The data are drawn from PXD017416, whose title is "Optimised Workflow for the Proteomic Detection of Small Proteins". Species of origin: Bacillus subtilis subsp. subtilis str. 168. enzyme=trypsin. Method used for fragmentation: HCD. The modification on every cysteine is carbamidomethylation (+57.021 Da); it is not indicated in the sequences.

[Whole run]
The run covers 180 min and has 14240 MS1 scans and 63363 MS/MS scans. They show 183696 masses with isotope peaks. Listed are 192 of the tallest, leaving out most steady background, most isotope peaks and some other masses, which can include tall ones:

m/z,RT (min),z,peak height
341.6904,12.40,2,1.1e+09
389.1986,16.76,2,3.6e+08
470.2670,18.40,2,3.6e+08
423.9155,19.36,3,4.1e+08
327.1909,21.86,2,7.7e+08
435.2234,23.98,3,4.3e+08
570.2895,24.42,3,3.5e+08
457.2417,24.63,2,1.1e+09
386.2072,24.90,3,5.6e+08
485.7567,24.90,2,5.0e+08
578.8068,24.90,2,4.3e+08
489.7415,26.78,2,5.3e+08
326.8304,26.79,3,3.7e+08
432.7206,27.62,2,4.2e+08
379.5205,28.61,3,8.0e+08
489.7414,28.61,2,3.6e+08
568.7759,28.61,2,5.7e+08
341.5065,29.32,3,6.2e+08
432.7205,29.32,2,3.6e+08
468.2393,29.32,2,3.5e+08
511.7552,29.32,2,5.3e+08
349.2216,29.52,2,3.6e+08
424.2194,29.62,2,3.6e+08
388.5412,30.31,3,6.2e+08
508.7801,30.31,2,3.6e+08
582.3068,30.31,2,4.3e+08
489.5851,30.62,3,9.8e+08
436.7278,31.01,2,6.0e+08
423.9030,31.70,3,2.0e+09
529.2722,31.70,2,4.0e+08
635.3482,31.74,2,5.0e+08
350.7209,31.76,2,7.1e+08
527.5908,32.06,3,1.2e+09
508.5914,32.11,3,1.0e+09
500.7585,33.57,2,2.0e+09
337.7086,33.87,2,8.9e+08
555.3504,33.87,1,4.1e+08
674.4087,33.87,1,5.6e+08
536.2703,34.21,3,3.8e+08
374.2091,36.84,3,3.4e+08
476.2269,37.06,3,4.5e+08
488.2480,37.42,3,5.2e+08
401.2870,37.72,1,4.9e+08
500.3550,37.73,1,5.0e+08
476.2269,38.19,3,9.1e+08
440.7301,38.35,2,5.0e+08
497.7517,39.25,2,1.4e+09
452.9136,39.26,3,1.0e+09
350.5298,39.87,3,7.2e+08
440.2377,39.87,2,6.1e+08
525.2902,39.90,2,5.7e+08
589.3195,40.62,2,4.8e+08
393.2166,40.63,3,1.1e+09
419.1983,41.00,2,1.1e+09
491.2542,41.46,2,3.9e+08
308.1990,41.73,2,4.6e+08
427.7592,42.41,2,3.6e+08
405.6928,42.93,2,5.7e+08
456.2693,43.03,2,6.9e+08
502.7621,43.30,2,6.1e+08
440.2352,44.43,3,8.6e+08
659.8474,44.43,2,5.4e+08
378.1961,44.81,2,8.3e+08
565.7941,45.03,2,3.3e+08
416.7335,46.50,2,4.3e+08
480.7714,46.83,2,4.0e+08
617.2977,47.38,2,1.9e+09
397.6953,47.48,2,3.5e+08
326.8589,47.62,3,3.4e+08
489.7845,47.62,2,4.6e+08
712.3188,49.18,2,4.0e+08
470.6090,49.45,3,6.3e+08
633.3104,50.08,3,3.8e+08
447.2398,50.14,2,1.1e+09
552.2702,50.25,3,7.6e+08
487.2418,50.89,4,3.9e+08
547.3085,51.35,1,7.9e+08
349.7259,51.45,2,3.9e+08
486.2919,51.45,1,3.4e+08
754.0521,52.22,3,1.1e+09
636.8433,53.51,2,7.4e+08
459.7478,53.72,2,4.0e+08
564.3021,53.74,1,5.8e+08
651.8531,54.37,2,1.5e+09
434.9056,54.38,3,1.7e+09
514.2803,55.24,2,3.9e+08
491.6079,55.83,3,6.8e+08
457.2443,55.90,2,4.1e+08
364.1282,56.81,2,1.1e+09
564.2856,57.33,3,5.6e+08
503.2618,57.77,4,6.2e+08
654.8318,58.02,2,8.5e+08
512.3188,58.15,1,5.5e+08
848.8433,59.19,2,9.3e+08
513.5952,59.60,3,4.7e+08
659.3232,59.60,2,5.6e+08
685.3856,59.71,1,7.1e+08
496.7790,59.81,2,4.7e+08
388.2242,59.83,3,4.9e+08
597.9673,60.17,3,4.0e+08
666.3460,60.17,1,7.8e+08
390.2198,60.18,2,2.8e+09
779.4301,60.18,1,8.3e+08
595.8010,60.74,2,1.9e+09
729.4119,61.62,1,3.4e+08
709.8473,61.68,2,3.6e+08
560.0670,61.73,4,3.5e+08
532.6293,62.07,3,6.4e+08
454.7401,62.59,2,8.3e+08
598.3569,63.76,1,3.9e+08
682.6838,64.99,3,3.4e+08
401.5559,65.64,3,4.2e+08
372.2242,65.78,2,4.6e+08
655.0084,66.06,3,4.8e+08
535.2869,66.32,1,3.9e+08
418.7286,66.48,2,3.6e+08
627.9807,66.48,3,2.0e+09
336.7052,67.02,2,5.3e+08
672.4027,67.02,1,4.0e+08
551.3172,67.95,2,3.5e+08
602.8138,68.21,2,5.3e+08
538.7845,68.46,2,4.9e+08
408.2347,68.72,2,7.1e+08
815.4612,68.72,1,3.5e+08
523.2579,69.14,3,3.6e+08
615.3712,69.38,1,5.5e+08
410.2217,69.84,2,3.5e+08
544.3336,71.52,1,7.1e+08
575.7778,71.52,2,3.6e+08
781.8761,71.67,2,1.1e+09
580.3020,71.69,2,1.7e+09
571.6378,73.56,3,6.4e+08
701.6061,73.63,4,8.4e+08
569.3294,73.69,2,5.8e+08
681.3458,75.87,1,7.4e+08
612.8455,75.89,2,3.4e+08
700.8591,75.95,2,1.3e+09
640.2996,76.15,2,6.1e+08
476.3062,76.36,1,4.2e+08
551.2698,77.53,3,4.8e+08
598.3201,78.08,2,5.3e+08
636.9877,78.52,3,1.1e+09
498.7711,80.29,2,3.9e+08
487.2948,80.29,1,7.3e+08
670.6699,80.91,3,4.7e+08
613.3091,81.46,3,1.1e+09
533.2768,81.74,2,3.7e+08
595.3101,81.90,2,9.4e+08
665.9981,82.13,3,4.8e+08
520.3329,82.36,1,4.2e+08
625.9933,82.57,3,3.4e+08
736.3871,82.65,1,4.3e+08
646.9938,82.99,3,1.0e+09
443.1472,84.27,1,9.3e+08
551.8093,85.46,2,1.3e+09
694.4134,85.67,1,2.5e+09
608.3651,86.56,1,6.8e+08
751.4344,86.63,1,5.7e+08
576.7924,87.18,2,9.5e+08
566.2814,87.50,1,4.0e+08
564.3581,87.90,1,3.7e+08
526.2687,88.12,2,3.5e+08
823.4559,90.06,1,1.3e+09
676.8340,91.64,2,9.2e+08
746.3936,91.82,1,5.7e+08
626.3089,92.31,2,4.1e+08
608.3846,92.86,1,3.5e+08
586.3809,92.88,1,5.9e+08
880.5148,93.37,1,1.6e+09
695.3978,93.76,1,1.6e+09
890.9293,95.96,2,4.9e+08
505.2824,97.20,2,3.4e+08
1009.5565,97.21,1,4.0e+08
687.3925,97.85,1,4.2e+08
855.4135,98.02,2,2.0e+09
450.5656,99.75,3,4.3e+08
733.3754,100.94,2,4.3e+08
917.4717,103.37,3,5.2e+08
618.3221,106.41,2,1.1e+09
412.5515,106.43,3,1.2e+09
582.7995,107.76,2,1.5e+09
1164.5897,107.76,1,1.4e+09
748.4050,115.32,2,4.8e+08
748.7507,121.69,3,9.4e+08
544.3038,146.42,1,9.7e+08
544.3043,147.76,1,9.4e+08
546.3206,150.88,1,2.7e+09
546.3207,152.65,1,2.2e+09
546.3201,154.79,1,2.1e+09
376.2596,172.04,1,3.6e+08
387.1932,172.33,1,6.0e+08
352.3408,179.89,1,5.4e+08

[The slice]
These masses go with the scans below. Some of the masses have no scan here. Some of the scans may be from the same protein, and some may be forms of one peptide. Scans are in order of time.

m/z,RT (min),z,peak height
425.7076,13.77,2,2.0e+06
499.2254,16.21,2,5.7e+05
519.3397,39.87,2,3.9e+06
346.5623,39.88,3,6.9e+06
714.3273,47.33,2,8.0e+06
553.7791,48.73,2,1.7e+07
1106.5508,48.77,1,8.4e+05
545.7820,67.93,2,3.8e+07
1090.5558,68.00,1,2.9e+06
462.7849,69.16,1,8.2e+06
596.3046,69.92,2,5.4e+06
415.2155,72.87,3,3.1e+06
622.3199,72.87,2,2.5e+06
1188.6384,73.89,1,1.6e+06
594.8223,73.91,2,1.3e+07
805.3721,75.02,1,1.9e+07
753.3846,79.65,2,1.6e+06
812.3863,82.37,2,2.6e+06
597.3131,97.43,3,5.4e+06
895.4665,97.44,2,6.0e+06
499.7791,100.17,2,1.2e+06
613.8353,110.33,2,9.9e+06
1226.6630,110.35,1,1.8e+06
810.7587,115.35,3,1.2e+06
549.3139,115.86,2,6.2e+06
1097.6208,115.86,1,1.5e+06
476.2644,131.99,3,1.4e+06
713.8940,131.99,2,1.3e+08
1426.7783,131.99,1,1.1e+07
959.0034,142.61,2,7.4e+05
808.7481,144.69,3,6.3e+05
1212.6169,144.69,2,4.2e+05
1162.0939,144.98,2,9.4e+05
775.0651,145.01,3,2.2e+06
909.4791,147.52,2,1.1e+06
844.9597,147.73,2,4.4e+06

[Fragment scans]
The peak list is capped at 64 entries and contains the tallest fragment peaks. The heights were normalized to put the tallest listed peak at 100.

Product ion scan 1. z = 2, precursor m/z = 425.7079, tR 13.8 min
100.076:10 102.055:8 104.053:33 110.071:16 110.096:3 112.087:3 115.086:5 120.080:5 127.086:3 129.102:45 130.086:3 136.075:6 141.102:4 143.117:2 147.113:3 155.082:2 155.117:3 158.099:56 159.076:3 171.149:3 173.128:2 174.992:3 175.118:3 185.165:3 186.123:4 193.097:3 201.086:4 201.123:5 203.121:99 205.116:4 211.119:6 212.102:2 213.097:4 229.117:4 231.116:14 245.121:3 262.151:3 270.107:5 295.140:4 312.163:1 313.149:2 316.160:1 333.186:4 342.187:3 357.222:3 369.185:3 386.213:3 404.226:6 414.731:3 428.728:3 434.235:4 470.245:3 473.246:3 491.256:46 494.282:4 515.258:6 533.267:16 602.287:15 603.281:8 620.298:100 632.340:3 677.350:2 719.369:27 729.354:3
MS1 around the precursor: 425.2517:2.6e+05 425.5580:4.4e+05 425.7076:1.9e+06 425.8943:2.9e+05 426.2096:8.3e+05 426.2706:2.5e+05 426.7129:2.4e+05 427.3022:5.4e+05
Fragment assignments: y2 +RS 262.151, y3 +A 333.186, y4 +T 434.235, y5 +G 491.256, y6 +E 620.298, y7 +V 719.369, b2 +MV 231.116, y2-NH3 245.121, y3-NH3 316.160, y5-H2O 473.246, y6-H2O 602.287, a2 203.121, int GT 159.076, int VE-CO 201.123, int VE 229.117, int GTAR 386.213, imm(E) 102.055, imm(M) 104.053, imm(R-NH3) 112.087
Best match: MVEGTARS (prob. 0.99)

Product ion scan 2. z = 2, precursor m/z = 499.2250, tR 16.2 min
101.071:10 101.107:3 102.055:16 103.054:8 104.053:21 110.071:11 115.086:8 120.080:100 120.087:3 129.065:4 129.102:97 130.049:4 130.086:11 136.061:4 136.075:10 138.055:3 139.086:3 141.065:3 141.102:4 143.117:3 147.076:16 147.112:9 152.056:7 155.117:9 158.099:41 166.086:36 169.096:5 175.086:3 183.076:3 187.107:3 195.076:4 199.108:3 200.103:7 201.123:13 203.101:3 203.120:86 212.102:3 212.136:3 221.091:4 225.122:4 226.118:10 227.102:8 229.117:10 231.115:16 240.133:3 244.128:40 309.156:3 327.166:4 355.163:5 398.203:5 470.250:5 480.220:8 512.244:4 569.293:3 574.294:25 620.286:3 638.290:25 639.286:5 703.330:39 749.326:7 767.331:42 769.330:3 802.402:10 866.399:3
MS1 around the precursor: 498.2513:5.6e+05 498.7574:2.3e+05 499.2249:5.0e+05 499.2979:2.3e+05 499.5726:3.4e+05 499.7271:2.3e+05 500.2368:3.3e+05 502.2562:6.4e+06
Compared with scan 1, this peptide measures about 147.03 Da heavier. The peaks in common include that scan's b2. Moved by the same mass: that scan's y3 to 480.220 (y4 here), y5 to 638.290 (y6 here), y6 to 767.331 (y7 here), y7 to 866.399 (y8 here).
Fragment assignments: y4 480.220, y6 +GT 638.290, y7 +E 767.331, y8 +V 866.399, b2 +MV 231.115, y6-CH4SO 574.294, y7-CH4SO 703.330, y7-H2O 749.326, y8-CH4SO 802.402, a2 203.120, imm(E) 102.055, imm(M) 104.053
Best match: MVEGTARSM(+15.99) (prob. 0.55)

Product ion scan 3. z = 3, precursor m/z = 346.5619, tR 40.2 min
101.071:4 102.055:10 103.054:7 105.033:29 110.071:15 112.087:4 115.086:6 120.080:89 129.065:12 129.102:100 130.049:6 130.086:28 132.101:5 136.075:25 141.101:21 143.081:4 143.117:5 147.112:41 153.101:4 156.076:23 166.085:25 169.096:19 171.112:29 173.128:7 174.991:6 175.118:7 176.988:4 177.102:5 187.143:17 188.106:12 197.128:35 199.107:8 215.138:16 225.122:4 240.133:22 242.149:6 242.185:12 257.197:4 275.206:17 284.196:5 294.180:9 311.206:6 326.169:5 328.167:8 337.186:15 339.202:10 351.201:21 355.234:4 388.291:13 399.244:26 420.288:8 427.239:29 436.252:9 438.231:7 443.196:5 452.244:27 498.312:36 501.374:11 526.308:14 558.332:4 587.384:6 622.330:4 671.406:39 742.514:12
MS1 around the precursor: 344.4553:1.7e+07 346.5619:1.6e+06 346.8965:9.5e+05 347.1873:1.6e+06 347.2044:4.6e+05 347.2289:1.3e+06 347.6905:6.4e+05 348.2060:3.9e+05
Fragment assignments: y1 +K 147.112, y2 +K 275.206, y3 +L 388.291, y4 +L 501.374, y7 +AAV 742.514, y8++ +P 420.288, b2 +TP 199.107, b5 +PAA 438.231, y1-H2O 129.102, y1-NH3 130.086, y2-H2O 257.197, a2 171.112
Best match: TPPAAVLLKK (prob. 0.99)

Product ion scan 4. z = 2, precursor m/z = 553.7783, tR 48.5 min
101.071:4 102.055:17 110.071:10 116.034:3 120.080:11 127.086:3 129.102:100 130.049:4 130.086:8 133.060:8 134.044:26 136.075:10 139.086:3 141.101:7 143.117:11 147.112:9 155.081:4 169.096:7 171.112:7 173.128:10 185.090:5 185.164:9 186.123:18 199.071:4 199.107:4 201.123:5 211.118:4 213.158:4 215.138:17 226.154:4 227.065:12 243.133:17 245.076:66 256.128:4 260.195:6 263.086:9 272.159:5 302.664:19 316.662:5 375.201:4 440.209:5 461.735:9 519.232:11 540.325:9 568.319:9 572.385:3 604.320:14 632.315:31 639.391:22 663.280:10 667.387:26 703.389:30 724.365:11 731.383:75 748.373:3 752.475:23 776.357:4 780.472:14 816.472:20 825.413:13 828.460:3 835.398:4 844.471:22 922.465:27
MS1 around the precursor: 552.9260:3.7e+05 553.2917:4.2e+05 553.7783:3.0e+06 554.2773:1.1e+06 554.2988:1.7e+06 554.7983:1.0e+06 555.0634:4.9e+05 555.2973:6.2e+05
Fragment assignments: y1 +D 134.044, y2 +E 263.086, b5 519.232, b6 +I 632.315, b6++ 316.662, b7 +V 731.383, b8 +I 844.471, y1-H2O 116.034, y2-H2O 245.076, b2-NH3 211.118, b6-CH4SO 568.319, b7-CH4SO 667.387, b8-CH4SO 780.472, a6 604.320, a7 703.389, a8 816.472, imm(E) 102.055
Best match: ARSM(+15.99)GIVIED (prob. 0.99)

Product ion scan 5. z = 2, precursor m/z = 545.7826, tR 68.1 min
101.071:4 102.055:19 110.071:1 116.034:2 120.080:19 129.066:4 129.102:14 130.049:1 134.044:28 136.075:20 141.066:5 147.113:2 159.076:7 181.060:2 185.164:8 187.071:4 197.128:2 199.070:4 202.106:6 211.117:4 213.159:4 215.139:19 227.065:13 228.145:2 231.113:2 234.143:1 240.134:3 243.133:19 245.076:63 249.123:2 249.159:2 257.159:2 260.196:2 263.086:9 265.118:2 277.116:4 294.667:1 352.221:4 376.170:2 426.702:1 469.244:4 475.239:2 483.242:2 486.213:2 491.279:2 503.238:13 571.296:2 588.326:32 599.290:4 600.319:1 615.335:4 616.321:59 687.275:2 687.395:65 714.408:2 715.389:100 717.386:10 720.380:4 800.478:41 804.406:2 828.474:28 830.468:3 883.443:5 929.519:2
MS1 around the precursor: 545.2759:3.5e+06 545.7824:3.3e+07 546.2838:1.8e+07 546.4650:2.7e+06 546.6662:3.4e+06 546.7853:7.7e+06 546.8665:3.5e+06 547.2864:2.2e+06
Against scan 4, the neutral mass is about 15.99 Da lighter. The peaks in common include that scan's y1 and y2. Moved by the same mass: that scan's b5 to 503.238, b6 to 616.321, b7 to 715.389, b8 to 828.474.
Fragment assignments: y1 +D 134.044, y2 +E 263.086, y3 +I 376.170, y4 +V 475.239, y5 +I 588.326, b2 +AR 228.145, b5 +SMG 503.238, b6 +I 616.321, b7 +V 715.389, b8 +I 828.474, y1-H2O 116.034, y2-H2O 245.076, b2-NH3 211.117, b5-NH3 486.213, b6-NH3 599.290, a7 687.395, a8 800.478, int IV-CO 185.164, int IV 213.159, int IE-CO 215.139, int IE 243.133, imm(E) 102.055
Best match: ARSMGIVIED (prob. 0.99)

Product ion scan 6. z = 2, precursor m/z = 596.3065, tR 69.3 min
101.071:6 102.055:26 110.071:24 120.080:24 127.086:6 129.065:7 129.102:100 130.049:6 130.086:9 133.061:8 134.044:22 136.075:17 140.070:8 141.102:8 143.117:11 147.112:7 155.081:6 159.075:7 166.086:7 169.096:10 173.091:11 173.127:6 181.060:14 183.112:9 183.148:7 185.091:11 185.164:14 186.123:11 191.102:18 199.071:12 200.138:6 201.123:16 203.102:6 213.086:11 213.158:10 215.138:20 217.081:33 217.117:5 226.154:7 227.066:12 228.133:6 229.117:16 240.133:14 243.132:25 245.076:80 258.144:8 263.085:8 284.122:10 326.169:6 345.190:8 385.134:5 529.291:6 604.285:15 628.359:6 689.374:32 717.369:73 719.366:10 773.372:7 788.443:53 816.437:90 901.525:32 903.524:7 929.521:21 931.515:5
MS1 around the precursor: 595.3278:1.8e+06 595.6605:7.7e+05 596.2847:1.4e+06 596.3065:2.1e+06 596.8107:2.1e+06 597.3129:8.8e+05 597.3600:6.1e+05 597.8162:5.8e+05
Against scan 5, the neutral mass is about 101.05 Da heavier. Recurring here: that scan's y1 and y2. Shifted by that mass: that scan's b5 to 604.285 (b6 here), b6 to 717.369 (b7 here), b7 to 816.437 (b8 here), b8 to 929.521 (b9 here).
Fragment assignments: y1 +D 134.044, y2 +E 263.085, b2 +TA 173.091, b6 604.285, b7 +I 717.369, b8 +V 816.437, b9 +I 929.521, y2-H2O 245.076, b2-H2O 155.081, a7 689.374, a8 788.443, a9 901.525, imm(E) 102.055
Best match: TARSMGIVIED (prob. 0.99)

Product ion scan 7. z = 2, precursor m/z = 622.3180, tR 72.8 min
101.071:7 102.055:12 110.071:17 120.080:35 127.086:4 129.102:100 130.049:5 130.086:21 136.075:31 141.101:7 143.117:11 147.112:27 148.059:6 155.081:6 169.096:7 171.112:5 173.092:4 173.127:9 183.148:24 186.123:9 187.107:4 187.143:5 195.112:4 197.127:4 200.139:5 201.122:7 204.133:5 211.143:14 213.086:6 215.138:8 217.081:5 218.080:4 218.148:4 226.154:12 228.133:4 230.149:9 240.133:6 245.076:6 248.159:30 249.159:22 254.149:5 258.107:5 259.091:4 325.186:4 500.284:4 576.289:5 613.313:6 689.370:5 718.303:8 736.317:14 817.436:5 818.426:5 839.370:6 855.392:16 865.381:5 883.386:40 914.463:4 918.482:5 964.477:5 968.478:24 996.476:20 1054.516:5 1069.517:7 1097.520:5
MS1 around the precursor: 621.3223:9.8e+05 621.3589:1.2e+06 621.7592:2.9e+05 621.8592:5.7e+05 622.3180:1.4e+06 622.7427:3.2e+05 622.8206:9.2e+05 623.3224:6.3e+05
Fragment assignments: y1 +K 147.112, y2 +T 248.159, y8++ 500.284, b2 +ED 245.076, b6 736.317, b7 +F 883.386, b8 +I 996.476, b9 +T 1097.520, y1-H2O 129.102, y1-NH3 130.086, y2-H2O 230.149, b6-H2O 718.303, b7-H2O 865.381, a1 102.055, a2 217.081, a7 855.392, a8 968.478, prec-H2O++ 613.313, imm(F) 120.080
Best match: EDRSFTFITK (prob. 0.99)

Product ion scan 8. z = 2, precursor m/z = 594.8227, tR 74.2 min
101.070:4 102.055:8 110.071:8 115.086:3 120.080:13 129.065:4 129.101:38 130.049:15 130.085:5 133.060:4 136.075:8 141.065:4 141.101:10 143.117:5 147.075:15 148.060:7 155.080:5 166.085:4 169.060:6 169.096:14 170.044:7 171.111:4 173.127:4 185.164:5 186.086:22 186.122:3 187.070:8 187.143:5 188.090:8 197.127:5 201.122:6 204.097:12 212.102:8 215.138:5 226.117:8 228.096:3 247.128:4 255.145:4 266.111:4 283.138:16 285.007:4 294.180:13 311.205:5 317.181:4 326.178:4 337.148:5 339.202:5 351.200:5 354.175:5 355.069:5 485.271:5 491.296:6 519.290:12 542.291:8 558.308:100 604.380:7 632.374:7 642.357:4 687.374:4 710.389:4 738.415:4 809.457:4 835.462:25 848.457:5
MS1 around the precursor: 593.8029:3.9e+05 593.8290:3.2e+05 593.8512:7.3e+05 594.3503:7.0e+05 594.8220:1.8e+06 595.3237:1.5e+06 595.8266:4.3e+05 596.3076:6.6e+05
Fragment assignments: y1 +Q 147.075, y2 +G 204.097, y3 +L 317.181, y5 +PA 485.271, y6 +G 542.291, y8 +PV 738.415, y9 +P 835.462, b2 +AN 186.086, b3 +P 283.138, b4 +A 354.175, y1-H2O 129.065, y1-NH3 130.049, y2-NH3 187.070, b2-NH3 169.060, b3-NH3 266.111, b4-NH3 337.148, a3 255.145, a4 326.178, int GPA 226.117, int PPV 294.180, int GPAL 339.202, int PPVG 351.200, int PAPPVG 519.290, imm(Q) 101.070
Best match: ANPAPPVGPALGQ (prob. 0.99)

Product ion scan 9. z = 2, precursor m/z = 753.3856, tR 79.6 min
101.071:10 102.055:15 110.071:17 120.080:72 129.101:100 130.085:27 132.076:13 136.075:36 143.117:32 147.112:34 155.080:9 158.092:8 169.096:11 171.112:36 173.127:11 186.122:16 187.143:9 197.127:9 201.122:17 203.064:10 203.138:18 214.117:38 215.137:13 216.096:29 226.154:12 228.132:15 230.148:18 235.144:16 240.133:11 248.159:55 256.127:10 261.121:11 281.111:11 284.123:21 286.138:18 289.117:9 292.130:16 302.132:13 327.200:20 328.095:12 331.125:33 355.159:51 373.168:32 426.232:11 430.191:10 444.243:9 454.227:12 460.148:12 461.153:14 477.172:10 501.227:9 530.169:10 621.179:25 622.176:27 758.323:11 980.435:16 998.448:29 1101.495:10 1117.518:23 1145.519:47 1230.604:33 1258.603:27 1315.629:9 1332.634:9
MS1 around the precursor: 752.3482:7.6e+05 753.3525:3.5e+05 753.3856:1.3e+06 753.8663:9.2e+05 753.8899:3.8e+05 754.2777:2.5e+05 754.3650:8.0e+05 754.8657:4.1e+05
Against scan 7, the neutral mass is about 262.14 Da heavier. The peaks in common include that scan's y1 and y2. Moved by the same mass: scan 7's b6 to 998.448 (b8 here), b7 to 1145.519 (b9 here), b8 to 1258.603 (b10 here).
Fragment assignments: y1 +K 147.112, y2 +T 248.159, b8 998.448, b9 +F 1145.519, b10 +I 1258.603, y1-H2O 129.101, y1-NH3 130.085, y2-H2O 230.148, b8-H2O 980.435, a2 235.144, a9 1117.518, a10 1230.604, imm(E) 102.055, imm(F) 120.080, imm(Y) 136.075
Best match: VYEDRSFTFITK (prob. 0.75)

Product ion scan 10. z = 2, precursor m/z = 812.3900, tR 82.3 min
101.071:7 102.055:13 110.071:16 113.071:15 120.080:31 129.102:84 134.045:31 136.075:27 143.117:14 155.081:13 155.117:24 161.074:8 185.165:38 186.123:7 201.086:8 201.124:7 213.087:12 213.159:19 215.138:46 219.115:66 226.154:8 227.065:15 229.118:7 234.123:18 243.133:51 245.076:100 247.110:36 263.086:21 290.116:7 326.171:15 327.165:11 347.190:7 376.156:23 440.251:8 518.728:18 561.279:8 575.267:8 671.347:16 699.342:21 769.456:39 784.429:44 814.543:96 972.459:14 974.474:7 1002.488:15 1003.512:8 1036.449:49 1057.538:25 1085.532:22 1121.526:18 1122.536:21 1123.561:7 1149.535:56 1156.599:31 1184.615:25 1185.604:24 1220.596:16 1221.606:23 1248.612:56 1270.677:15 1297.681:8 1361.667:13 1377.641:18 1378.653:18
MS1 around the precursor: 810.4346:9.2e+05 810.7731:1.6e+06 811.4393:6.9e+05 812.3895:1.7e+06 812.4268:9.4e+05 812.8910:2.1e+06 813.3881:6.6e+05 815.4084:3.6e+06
Relative to scan 4, the neutral mass is about 517.22 Da heavier. Shared peaks include scan 4's y1 and y2. Shifted by that mass, divided by the ion's charge: that scan's b5 to 1036.449 (b10 here), b6 to 1149.535 (b11 here), b6++ to 575.267 (b11++ here), b7 to 1248.612 (b12 here), b8 to 1361.667 (b13 here).
Fragment assignments: y1 +D 134.045, y2 +E 263.086, y13 1377.641, b2 +M(+15.99)V 247.110, b3 +E 376.156, b10 1036.449, b10++ 518.728, b11 +I 1149.535, b11++ 575.267, b12 +V 1248.612, b13 +I 1361.667, y2-H2O 245.076, y9-NH3 1002.488, b11-CH4SO 1085.532, b13-CH4SO 1297.681, a2 219.115, imm(E) 102.055, y13 iso1 1378.653
Best match: M(+15.99)VEGTARSMGIVIED (prob. 0.99)

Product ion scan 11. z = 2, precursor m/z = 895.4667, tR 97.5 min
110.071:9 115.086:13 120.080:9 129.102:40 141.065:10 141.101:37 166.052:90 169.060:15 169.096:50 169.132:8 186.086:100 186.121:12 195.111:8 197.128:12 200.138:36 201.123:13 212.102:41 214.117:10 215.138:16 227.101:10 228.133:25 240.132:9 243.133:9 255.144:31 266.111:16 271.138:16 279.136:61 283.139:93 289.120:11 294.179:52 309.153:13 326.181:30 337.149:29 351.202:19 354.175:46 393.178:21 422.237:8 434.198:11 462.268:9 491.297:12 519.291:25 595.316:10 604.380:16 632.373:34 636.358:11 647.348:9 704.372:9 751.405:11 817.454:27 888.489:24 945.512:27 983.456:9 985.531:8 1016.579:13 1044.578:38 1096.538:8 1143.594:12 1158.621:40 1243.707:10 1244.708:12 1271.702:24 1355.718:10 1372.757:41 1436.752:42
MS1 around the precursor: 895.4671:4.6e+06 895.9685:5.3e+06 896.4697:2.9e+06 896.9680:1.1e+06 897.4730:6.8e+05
Relative to scan 8, this peptide measures about 601.29 Da heavier. The peaks in common include scan 8's b2, b3 and b4. Moved by the same mass: scan 8's y9 to 1436.752 (y15 here).
Fragment assignments: y1 +M(+15.99) 166.052, y2 +I 279.136, y3 +N 393.178, y15 1436.752, b2 +AN 186.086, b3 +P 283.139, b4 +A 354.175, b7 +PPV 647.348, b8 +G 704.372, y2-CH4SO 215.138, y15-CH4SO 1372.757, b2-NH3 169.060, b3-NH3 266.111, b4-NH3 337.149, b5-NH3 434.198, a3 255.144, a4 326.181, int AGV 228.133, int GVN 271.138, int PPV 294.179, int PPVG 351.202, int PVGPA 422.237, int PAPPV 462.268, int PAPPVG 519.291
Best match: ANPAPPVGPALGQAGVNIM(+15.99) (prob. 0.99)

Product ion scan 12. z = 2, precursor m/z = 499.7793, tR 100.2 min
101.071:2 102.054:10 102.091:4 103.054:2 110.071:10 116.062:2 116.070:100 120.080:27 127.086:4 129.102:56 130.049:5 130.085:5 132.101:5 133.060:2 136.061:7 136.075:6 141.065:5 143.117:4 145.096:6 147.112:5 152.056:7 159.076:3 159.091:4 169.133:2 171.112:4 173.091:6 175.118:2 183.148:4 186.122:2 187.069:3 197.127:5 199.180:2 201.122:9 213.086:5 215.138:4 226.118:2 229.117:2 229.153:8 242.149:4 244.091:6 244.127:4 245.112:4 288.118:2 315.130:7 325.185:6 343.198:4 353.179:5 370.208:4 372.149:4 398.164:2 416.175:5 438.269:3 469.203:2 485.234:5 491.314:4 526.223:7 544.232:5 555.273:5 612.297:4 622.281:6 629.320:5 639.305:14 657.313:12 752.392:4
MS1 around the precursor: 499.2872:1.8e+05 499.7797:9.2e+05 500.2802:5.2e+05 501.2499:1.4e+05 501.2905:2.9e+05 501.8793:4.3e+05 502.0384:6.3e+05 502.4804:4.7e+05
Fragment assignments: y1 +P 116.070, y2 +I 229.153, b2 +TA 173.091, b3 +D 288.118, b4 +Q 416.175, b6 +AG 544.232, b7 +L 657.313, b4-H2O 398.164, b5-H2O 469.203, b6-H2O 526.223, b7-H2O 639.305, b8-H2O 752.392, a2 145.096, a7 629.320, int AGL 242.149, int ADQ 315.130, int QAGL 370.208, int DQAG 372.149, imm(Q) 101.071
Best match: TADQAGLIIP (prob. 0.99)

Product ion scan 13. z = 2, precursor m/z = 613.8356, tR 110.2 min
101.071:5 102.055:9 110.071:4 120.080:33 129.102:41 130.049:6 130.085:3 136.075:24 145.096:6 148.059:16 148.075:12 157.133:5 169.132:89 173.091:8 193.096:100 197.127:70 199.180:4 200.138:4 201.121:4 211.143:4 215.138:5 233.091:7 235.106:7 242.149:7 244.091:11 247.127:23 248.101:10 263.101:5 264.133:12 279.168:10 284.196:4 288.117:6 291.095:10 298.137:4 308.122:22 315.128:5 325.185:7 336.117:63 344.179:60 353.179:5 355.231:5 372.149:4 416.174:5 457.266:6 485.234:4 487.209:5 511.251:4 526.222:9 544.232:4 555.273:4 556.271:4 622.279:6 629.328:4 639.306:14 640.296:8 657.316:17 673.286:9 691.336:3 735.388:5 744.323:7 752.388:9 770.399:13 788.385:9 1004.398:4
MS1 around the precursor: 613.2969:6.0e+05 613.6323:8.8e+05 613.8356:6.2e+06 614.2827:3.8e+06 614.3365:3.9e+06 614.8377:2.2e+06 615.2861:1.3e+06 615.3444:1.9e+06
Against scan 12, the neutral mass is about 228.11 Da heavier. Shared peaks include that scan's b2, b3, b4, b6 and b7. Moved by the same mass: that scan's y1 to 344.179 (y3 here), y2 to 457.266 (y4 here).
Fragment assignments: y1 +E 148.059, y2 +V 247.127, y3 +P 344.179, y4 +I 457.266, b2 +TA 173.091, b3 +D 288.117, b4 +Q 416.174, b5 +A 487.209, b6 +G 544.232, b7 +L 657.316, b8 +I 770.399, y1-H2O 130.049, b6-H2O 526.222, b7-H2O 639.306, b8-H2O 752.388, a2 145.096, int AGL 242.149, int GLI 284.196, int ADQ 315.128, int AGLI 355.231, int DQAG 372.149, imm(Q) 101.071, imm(E) 102.055
Best match: TADQAGLIIPVE (prob. 0.99)

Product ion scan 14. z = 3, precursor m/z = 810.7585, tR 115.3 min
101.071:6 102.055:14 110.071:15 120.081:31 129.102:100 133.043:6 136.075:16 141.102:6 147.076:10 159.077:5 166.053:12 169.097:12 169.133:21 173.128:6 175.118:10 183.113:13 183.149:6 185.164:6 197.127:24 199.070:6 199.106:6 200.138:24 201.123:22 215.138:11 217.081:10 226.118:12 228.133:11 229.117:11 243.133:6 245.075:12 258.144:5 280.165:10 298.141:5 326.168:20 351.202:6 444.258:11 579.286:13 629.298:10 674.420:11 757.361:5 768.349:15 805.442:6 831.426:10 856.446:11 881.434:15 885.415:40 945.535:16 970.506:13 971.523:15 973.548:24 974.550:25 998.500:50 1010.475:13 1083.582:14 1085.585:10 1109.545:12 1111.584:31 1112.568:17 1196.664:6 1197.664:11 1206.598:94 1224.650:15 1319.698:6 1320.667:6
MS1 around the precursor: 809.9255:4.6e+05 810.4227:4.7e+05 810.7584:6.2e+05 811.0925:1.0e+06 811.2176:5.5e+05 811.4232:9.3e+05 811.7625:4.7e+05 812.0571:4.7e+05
Fragment assignments: y1 +R 175.118, y6 768.349, y7 +I 881.434, y8 +E 1010.475, y9 +V 1109.545, y10 +P 1206.598, b6 629.298, b7 +Q 757.361, b9 +AG 885.415, b10 +L 998.500, b11 +I 1111.584, a10 970.506, a11 1083.582, int PVE 326.168, imm(Q) 101.071, imm(E) 102.055, imm(Y) 136.075
Best match: NARTADQAGLIIPVEISVYEDR (prob. 0.99)

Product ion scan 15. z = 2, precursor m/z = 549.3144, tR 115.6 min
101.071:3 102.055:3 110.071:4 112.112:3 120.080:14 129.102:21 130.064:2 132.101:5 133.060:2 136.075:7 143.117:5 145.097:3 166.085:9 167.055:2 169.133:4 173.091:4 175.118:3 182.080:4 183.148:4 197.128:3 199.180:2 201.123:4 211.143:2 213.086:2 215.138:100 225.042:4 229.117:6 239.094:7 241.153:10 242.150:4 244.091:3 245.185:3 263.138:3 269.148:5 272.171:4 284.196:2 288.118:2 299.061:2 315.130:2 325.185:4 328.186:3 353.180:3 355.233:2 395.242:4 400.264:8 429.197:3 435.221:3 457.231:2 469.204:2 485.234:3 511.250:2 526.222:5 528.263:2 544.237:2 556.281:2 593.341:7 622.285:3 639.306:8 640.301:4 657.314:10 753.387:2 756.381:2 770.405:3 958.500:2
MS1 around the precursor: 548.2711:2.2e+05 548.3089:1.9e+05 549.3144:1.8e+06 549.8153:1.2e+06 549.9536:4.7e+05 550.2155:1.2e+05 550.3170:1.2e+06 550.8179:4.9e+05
Relative to scan 12, the neutral mass is about 99.07 Da heavier. Shared peaks include that scan's b2, b3, b6 and b7. Moved by the same mass: that scan's y1 to 215.138 (y2 here).
Fragment assignments: y2 +PV 215.138, b2 +TA 173.091, b3 +D 288.118, b6 +QAG 544.237, b7 +L 657.314, b8 +I 770.405, y2-H2O 197.128, b5-H2O 469.204, b6-H2O 526.222, b7-H2O 639.306, b7-NH3 640.301, b8-NH3 753.387, a2 145.097, int AGL 242.150, int GLI 284.196, int ADQ 315.130, int AGLI 355.233, imm(Q) 101.071
Best match: TADQAGLIIPV (prob. 0.99)

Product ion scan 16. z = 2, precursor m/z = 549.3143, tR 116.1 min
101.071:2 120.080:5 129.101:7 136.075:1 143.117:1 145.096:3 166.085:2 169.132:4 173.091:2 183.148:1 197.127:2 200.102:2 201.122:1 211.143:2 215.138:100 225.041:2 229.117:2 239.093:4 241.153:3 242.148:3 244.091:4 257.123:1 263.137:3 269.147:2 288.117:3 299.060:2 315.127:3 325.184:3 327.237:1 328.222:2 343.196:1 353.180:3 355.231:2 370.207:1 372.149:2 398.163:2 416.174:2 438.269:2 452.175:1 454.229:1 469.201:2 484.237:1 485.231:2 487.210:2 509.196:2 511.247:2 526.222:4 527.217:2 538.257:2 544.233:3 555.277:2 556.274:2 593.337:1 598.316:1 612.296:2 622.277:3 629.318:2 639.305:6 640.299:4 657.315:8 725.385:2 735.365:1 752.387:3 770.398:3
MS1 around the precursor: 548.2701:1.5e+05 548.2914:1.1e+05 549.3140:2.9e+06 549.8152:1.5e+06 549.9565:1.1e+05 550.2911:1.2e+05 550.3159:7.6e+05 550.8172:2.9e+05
Same precursor as scan 15. Shared peaks include that scan's b2, b3, b6, b7, b8 and y2.
Fragment assignments: y2 +PV 215.138, y3 +I 328.222, b2 +TA 173.091, b3 +D 288.117, b4 +Q 416.174, b5 +A 487.210, b6 +G 544.233, b7 +L 657.315, b8 +I 770.398, y2-H2O 197.127, b4-H2O 398.163, b5-H2O 469.201, b6-H2O 526.222, b7-H2O 639.305, b8-H2O 752.387, a2 145.096, a7 629.318, int IP-CO 183.148, int QA 200.102, int IP 211.143, int AGL 242.148, int DQ 244.091, int QAG 257.123, int ADQ 315.127, int AGLI 355.231, int QAGL 370.207, int DQAG 372.149, imm(Q) 101.071
Best match: TADQAGLIIPV (prob. 0.99)

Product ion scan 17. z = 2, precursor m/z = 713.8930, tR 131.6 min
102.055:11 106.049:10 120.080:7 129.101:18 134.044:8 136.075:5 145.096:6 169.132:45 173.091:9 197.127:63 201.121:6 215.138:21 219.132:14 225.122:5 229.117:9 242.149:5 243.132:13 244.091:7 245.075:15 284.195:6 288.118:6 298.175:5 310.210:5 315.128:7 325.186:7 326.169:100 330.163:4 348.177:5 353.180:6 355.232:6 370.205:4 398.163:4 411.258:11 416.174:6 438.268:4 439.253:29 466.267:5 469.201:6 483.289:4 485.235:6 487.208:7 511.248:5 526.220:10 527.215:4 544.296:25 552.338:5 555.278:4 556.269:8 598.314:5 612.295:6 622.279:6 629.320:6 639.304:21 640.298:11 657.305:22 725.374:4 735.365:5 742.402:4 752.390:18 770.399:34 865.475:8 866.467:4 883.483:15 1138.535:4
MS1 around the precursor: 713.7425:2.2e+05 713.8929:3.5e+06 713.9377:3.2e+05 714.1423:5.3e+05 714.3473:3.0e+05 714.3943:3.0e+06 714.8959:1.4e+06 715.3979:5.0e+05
Relative to scan 13, the neutral mass is about 200.11 Da heavier. Recurring here: scan 13's b2, b3, b4, b5 and b8. Moved by the same mass: scan 13's y1 to 348.177 (y3 here), y3 to 544.296 (y5 here).
Fragment assignments: y1 +S 106.049, y2 +I 219.132, y3 +E 348.177, y5 +PV 544.296, b2 +TA 173.091, b3 +D 288.118, b4 +Q 416.174, b5 +A 487.208, b8 +GLI 770.399, b9 +I 883.483, y2-H2O 201.121, y3-H2O 330.163, b4-H2O 398.163, b5-H2O 469.201, b6-H2O 526.220, b7-H2O 639.304, b8-H2O 752.390, b9-H2O 865.475, a2 145.096, a8 742.402, int AGL 242.149, int GLI 284.195, int IPV 310.210, int ADQ 315.128, int PVE 326.169, int AGLI 355.232, int QAGL 370.205, int IPVE 439.253, imm(E) 102.055
Best match: TADQAGLIIPVEIS (prob. 0.99)

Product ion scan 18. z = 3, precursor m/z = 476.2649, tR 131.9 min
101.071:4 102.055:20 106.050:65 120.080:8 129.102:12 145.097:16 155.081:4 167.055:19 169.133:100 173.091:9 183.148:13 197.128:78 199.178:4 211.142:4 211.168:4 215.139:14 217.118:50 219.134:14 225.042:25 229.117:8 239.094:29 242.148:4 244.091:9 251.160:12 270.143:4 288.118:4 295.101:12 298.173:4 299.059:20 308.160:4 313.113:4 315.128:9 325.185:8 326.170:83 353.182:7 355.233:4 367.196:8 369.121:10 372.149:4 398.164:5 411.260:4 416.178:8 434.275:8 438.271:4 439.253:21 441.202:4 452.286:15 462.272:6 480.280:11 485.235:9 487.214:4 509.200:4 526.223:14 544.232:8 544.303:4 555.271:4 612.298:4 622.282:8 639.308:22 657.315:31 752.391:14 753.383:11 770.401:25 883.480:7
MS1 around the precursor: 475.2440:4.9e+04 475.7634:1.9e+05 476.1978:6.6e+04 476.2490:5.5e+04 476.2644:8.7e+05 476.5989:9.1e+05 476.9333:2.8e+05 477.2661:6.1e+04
The same neutral mass as scan 17, at another charge and at about the same time. The peaks in common include scan 17's b3, b4, b5, b8, b9, y1, y2 and y5.
Fragment assignments: y1 +S 106.050, y2 +I 219.134, y5 +PVE 544.303, b2 +TA 173.091, b3 +D 288.118, b4 +Q 416.178, b5 +A 487.214, b6 +G 544.232, b7 +L 657.315, b8 +I 770.401, b9 +I 883.480, b2-H2O 155.081, b4-H2O 398.164, b6-H2O 526.223, b7-H2O 639.308, b8-H2O 752.391, b8-NH3 753.383, a2 145.097, int AGL 242.148, int PVE-H2O 308.160, int ADQ 315.128, int PVE 326.170, int AGLI 355.233, int DQAG 372.149, int IPVE 439.253, imm(Q) 101.071, imm(E) 102.055
Best match: TADQAGLIIPVEIS (prob. 0.99)

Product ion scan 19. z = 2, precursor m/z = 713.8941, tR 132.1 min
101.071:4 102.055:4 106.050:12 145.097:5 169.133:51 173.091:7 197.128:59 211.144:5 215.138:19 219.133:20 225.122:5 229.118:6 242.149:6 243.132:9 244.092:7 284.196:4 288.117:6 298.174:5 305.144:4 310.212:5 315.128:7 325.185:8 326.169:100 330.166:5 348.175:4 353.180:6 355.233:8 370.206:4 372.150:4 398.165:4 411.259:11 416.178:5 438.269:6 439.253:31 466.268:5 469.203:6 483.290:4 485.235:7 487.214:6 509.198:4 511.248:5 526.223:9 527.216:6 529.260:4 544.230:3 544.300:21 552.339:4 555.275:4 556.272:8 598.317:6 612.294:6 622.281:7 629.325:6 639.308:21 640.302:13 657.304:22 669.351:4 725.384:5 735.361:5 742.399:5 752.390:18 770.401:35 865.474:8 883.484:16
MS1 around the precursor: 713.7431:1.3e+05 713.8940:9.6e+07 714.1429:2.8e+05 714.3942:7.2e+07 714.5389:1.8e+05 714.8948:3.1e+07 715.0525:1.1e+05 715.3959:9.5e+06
Same neutral mass as scan 18, at another charge and at about the same time. Shared peaks include scan 18's b4, b5, b6, b8, b9, y1, y2 and y5.
Fragment assignments: y1 +S 106.050, y2 +I 219.133, y3 +E 348.175, y5 +PV 544.300, b2 +TA 173.091, b3 +D 288.117, b4 +Q 416.178, b5 +A 487.214, b6 +G 544.230, b8 +LI 770.401, b9 +I 883.484, y3-H2O 330.166, b4-H2O 398.165, b5-H2O 469.203, b6-H2O 526.223, b7-H2O 639.308, b8-H2O 752.390, b9-H2O 865.474, a2 145.097, int AGL 242.149, int GLI 284.196, int IPV 310.212, int ADQ 315.128, int PVE 326.169, int AGLI 355.233, int QAGL 370.206, int DQAG 372.150, int IPVE 439.253, imm(Q) 101.071, imm(E) 102.055
Best match: TADQAGLIIPVEIS (prob. 0.99)

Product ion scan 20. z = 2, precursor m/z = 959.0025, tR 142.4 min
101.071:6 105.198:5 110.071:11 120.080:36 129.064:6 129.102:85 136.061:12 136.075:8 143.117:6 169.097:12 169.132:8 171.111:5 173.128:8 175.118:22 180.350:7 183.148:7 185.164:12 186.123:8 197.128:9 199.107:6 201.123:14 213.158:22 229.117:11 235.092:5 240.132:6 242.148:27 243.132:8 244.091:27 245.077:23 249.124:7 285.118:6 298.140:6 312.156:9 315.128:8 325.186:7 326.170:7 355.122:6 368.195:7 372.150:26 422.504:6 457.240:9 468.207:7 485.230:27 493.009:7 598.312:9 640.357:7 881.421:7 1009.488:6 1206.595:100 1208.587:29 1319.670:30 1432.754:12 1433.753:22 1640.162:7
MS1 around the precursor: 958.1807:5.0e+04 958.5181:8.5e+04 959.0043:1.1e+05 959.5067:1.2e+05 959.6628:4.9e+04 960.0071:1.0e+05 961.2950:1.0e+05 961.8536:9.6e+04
Relative to scan 14, this peptide measures about 513.26 Da lighter. The peaks in common include that scan's y1, y7 and y10. Shifted by that mass: that scan's b7 to 244.091 (b2 here), b9 to 372.150 (b4 here), b10 to 485.230 (b5 here), b11 to 598.312 (b6 here).
Fragment assignments: y1 +R 175.118, y7 881.421, y10 +PVE 1206.595, y11 +I 1319.670, y12 +I 1432.754, b2 +DQ 244.091, b3 +A 315.128, b4 +G 372.150, b5 +L 485.230, b6 +I 598.312, b4-NH3 355.122, b5-NH3 468.207, a5 457.240, int AGL 242.148, int PVE 326.170, imm(Q) 101.071, imm(Y) 136.075
Best match: DQAGLIIPVEISVYEDR (prob. 0.99)

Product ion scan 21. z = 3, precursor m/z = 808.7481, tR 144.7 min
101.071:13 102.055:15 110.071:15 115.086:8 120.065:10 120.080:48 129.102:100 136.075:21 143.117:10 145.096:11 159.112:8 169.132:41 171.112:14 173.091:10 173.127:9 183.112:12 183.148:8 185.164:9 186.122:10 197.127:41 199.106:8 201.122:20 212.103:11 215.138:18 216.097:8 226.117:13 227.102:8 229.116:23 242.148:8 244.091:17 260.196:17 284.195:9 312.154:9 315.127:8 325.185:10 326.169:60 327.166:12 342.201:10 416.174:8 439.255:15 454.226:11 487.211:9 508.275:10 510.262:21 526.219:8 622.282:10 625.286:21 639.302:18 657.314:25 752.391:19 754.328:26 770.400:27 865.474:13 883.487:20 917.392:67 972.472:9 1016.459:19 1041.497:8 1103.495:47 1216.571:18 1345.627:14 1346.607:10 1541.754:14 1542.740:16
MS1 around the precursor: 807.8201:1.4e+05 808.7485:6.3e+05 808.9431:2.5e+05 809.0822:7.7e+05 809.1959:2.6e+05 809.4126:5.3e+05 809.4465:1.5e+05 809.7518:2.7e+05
Relative to scan 19, the neutral mass is about 997.45 Da heavier. Recurring here: that scan's b2, b4, b5, b8 and b9. Shifted by that mass: that scan's y1 to 1103.495 (y9 here), y2 to 1216.571 (y10 here), y3 to 1345.627 (y11 here), y5 to 1541.754 (y13 here).
Fragment assignments: y1 +T 120.065, y4 +RSF 510.262, y5 +D 625.286, y6 +E 754.328, y7 +Y 917.392, y8 +V 1016.459, y9 +S 1103.495, y10 +I 1216.571, y11 +E 1345.627, y13 +PV 1541.754, b2 +TA 173.091, b4 +DQ 416.174, b5 +A 487.211, b7 +GL 657.314, b8 +I 770.400, b9 +I 883.487, y1-H2O 102.055, b6-H2O 526.219, b7-H2O 639.302, b8-H2O 752.391, b9-H2O 865.474, a2 145.096, int GL-CO 143.117, int PV-CO 169.132, int GL 171.112, int IS-CO 173.127, int IS-H2O 183.112, int PV 197.127, int IS 201.122, int DQ-CO 216.097, int VE 229.116, int AGL 242.148, int DQ 244.091, int GLI 284.195, int ADQ 315.127, int PVE 326.169, int VEI 342.201, int IPVE 439.255, imm(Q) 101.071, imm(F) 120.080, imm(Y) 136.075
Best match: TADQAGLIIPVEISVYEDRSFT (prob. 0.99)

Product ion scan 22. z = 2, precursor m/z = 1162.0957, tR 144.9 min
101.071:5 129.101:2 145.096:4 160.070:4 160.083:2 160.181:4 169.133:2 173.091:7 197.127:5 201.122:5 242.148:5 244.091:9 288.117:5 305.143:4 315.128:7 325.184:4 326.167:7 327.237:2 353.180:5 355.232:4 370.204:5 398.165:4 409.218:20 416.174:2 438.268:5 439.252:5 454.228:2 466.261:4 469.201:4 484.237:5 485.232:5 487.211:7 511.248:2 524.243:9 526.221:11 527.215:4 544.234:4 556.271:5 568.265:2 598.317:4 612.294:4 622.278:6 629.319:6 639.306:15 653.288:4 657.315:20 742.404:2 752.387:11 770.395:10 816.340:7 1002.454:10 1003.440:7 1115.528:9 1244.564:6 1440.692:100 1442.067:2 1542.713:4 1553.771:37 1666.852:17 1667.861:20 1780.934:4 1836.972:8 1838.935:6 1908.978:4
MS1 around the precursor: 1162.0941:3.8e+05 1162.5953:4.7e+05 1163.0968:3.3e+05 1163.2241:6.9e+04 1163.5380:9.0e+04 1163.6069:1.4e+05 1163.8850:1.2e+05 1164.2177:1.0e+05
Against scan 21, this peptide measures about 101.05 Da lighter. Recurring here: that scan's b2, b4, b5, b7 and b8. Shifted by that mass: that scan's y4 to 409.218 (y3 here), y5 to 524.243 (y4 here), y6 to 653.288 (y5 here), y7 to 816.340 (y6 here), y9 to 1002.454 (y8 here).
Fragment assignments: y3 +RSF 409.218, y4 +D 524.243, y5 +E 653.288, y6 +Y 816.340, y8 +SV 1002.454, y9 +I 1115.528, y10 +E 1244.564, y12 +PV 1440.692, y13 +I 1553.771, y14 +I 1666.852, y16 +GL 1836.972, b2 +TA 173.091, b3 +D 288.117, b4 +Q 416.174, b5 +A 487.211, b6 +G 544.234, b7 +L 657.315, b8 +I 770.395, b4-H2O 398.165, b5-H2O 469.201, b6-H2O 526.221, b7-H2O 639.306, b8-H2O 752.387, a2 145.096, a7 629.319, a8 742.404, int PV-CO 169.133, int PV 197.127, int IS 201.122, int AGL 242.148, int DQ 244.091, int ADQ 315.128, int PVE 326.167, int AGLI 355.232, int QAGL 370.204, int IPVE 439.252, imm(Q) 101.071, y14 iso1 1667.861
Best match: TADQAGLIIPVEISVYEDRSF (prob. 0.99)

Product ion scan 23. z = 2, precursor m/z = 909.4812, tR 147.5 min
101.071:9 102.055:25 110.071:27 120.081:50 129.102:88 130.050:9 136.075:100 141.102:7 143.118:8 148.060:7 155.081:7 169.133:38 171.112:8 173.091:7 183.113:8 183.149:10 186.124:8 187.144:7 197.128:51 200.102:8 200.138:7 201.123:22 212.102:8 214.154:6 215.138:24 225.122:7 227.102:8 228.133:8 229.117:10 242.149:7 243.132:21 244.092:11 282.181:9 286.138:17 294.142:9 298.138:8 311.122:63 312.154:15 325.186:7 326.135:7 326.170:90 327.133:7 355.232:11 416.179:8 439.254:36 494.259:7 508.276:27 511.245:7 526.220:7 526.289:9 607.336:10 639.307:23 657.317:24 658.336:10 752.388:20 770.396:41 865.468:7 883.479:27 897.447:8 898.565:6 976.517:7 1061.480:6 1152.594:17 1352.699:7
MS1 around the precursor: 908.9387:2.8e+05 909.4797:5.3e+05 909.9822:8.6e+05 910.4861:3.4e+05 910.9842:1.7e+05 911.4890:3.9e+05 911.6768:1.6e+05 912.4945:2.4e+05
Against scan 19, the neutral mass is about 391.17 Da heavier. Shared peaks include that scan's b2, b4, b8 and b9.
Fragment assignments: y1 +E 148.060, y2 +Y 311.122, b2 +TA 173.091, b4 +DQ 416.179, b7 +AGL 657.317, b8 +I 770.396, b9 +I 883.479, y1-H2O 130.050, b2-H2O 155.081, b6-H2O 526.220, b7-H2O 639.307, b8-H2O 752.388, b9-H2O 865.468, int AGL 242.149, int PVE 326.170, int AGLI 355.232, int IPVE 439.254, imm(Q) 101.071, imm(E) 102.055, imm(Y) 136.075
Best match: TADQAGLIIPVEISVYE (prob. 0.90)

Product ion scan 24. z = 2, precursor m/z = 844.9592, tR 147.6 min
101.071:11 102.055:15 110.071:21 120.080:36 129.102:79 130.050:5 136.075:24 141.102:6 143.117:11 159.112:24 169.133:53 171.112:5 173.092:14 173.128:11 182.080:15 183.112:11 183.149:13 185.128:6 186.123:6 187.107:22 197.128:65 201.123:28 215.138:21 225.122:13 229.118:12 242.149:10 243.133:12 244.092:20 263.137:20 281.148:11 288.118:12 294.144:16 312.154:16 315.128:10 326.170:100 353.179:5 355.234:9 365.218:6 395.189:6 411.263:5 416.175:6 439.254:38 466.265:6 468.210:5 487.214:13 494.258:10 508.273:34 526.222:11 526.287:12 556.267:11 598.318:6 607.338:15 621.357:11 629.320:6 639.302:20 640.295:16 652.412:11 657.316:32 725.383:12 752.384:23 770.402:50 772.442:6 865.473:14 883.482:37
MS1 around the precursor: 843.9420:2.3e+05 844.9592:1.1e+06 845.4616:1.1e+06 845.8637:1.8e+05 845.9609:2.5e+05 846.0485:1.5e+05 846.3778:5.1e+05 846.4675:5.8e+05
Compared with scan 23, this peptide measures about 129.04 Da lighter. Shared peaks include that scan's b2, b4, b7, b8 and b9. Moved by the same mass: scan 23's y2 to 182.080 (y1 here).
Fragment assignments: y1 +Y 182.080, y2 +V 281.148, b2 +TA 173.092, b3 +D 288.118, b4 +Q 416.175, b5 +A 487.214, b7 +GL 657.316, b8 +I 770.402, b9 +I 883.482, y2-H2O 263.137, b6-H2O 526.222, b7-H2O 639.302, b7-NH3 640.295, b8-H2O 752.384, b9-H2O 865.473, a7 629.320, int AGL 242.149, int ADQ 315.128, int PVE 326.170, int AGLI 355.234, int IPVE 439.254, int PVEIS 526.287, imm(Q) 101.071, imm(E) 102.055, imm(Y) 136.075
Best match: TADQAGLIIPVEISVY (prob. 0.99)

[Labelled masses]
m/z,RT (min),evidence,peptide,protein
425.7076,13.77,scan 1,MVEGTARS,rplK
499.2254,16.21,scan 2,MVEGTARSM(+15.99) (uncertain),"rplK, if the peptide is right"
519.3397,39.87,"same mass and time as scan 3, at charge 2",TPPAAVLLKK,rplK
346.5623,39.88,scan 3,TPPAAVLLKK,rplK
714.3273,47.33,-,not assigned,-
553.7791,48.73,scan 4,ARSM(+15.99)GIVIED,rplK
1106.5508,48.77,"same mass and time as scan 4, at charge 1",ARSM(+15.99)GIVIED,rplK
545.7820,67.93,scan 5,ARSMGIVIED,rplK
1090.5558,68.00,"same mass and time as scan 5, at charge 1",ARSMGIVIED,rplK
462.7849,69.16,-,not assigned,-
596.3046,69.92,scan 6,TARSMGIVIED,rplK
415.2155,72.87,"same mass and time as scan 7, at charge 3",EDRSFTFITK,rplK
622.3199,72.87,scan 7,EDRSFTFITK,rplK
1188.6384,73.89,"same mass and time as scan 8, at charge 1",ANPAPPVGPALGQ,rplK
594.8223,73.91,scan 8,ANPAPPVGPALGQ,rplK
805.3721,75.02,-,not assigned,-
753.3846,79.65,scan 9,VYEDRSFTFITK (uncertain),"rplK, if the peptide is right"
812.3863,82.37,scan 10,M(+15.99)VEGTARSMGIVIED,rplK
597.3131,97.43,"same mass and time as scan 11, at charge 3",ANPAPPVGPALGQAGVNIM(+15.99),rplK
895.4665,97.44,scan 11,ANPAPPVGPALGQAGVNIM(+15.99),rplK
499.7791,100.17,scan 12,TADQAGLIIP,rplK
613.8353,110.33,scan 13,TADQAGLIIPVE,rplK
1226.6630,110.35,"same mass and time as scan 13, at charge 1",TADQAGLIIPVE,rplK
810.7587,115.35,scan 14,NARTADQAGLIIPVEISVYEDR,rplK
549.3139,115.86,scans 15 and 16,TADQAGLIIPV,rplK
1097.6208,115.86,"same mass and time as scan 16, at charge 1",TADQAGLIIPV,rplK
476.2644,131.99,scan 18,TADQAGLIIPVEIS,rplK
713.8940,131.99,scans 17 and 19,TADQAGLIIPVEIS,rplK
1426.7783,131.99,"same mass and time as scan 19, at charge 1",TADQAGLIIPVEIS,rplK
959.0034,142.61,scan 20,DQAGLIIPVEISVYEDR,rplK
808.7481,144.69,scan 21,TADQAGLIIPVEISVYEDRSFT,rplK
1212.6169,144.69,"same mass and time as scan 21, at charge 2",TADQAGLIIPVEISVYEDRSFT,rplK
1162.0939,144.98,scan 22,TADQAGLIIPVEISVYEDRSF,rplK
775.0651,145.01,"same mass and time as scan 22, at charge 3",TADQAGLIIPVEISVYEDRSF,rplK
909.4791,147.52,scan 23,TADQAGLIIPVEISVYE,rplK
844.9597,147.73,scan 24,TADQAGLIIPVEISVY,rplK

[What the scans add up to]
- Scans 1, 3, 4, 5, 6, 7, 8, 10, 11, 12, 13, 14, 15, 16, 17, 18, 19, 20, 21, 22, 23 and 24: 18 peptides of Large ribosomal subunit protein uL11 (rplK, Q06796). These scans cover residues 18-36, 43-81 and 127-141 of its 141 residues. Scans 2 and 9 may belong here too.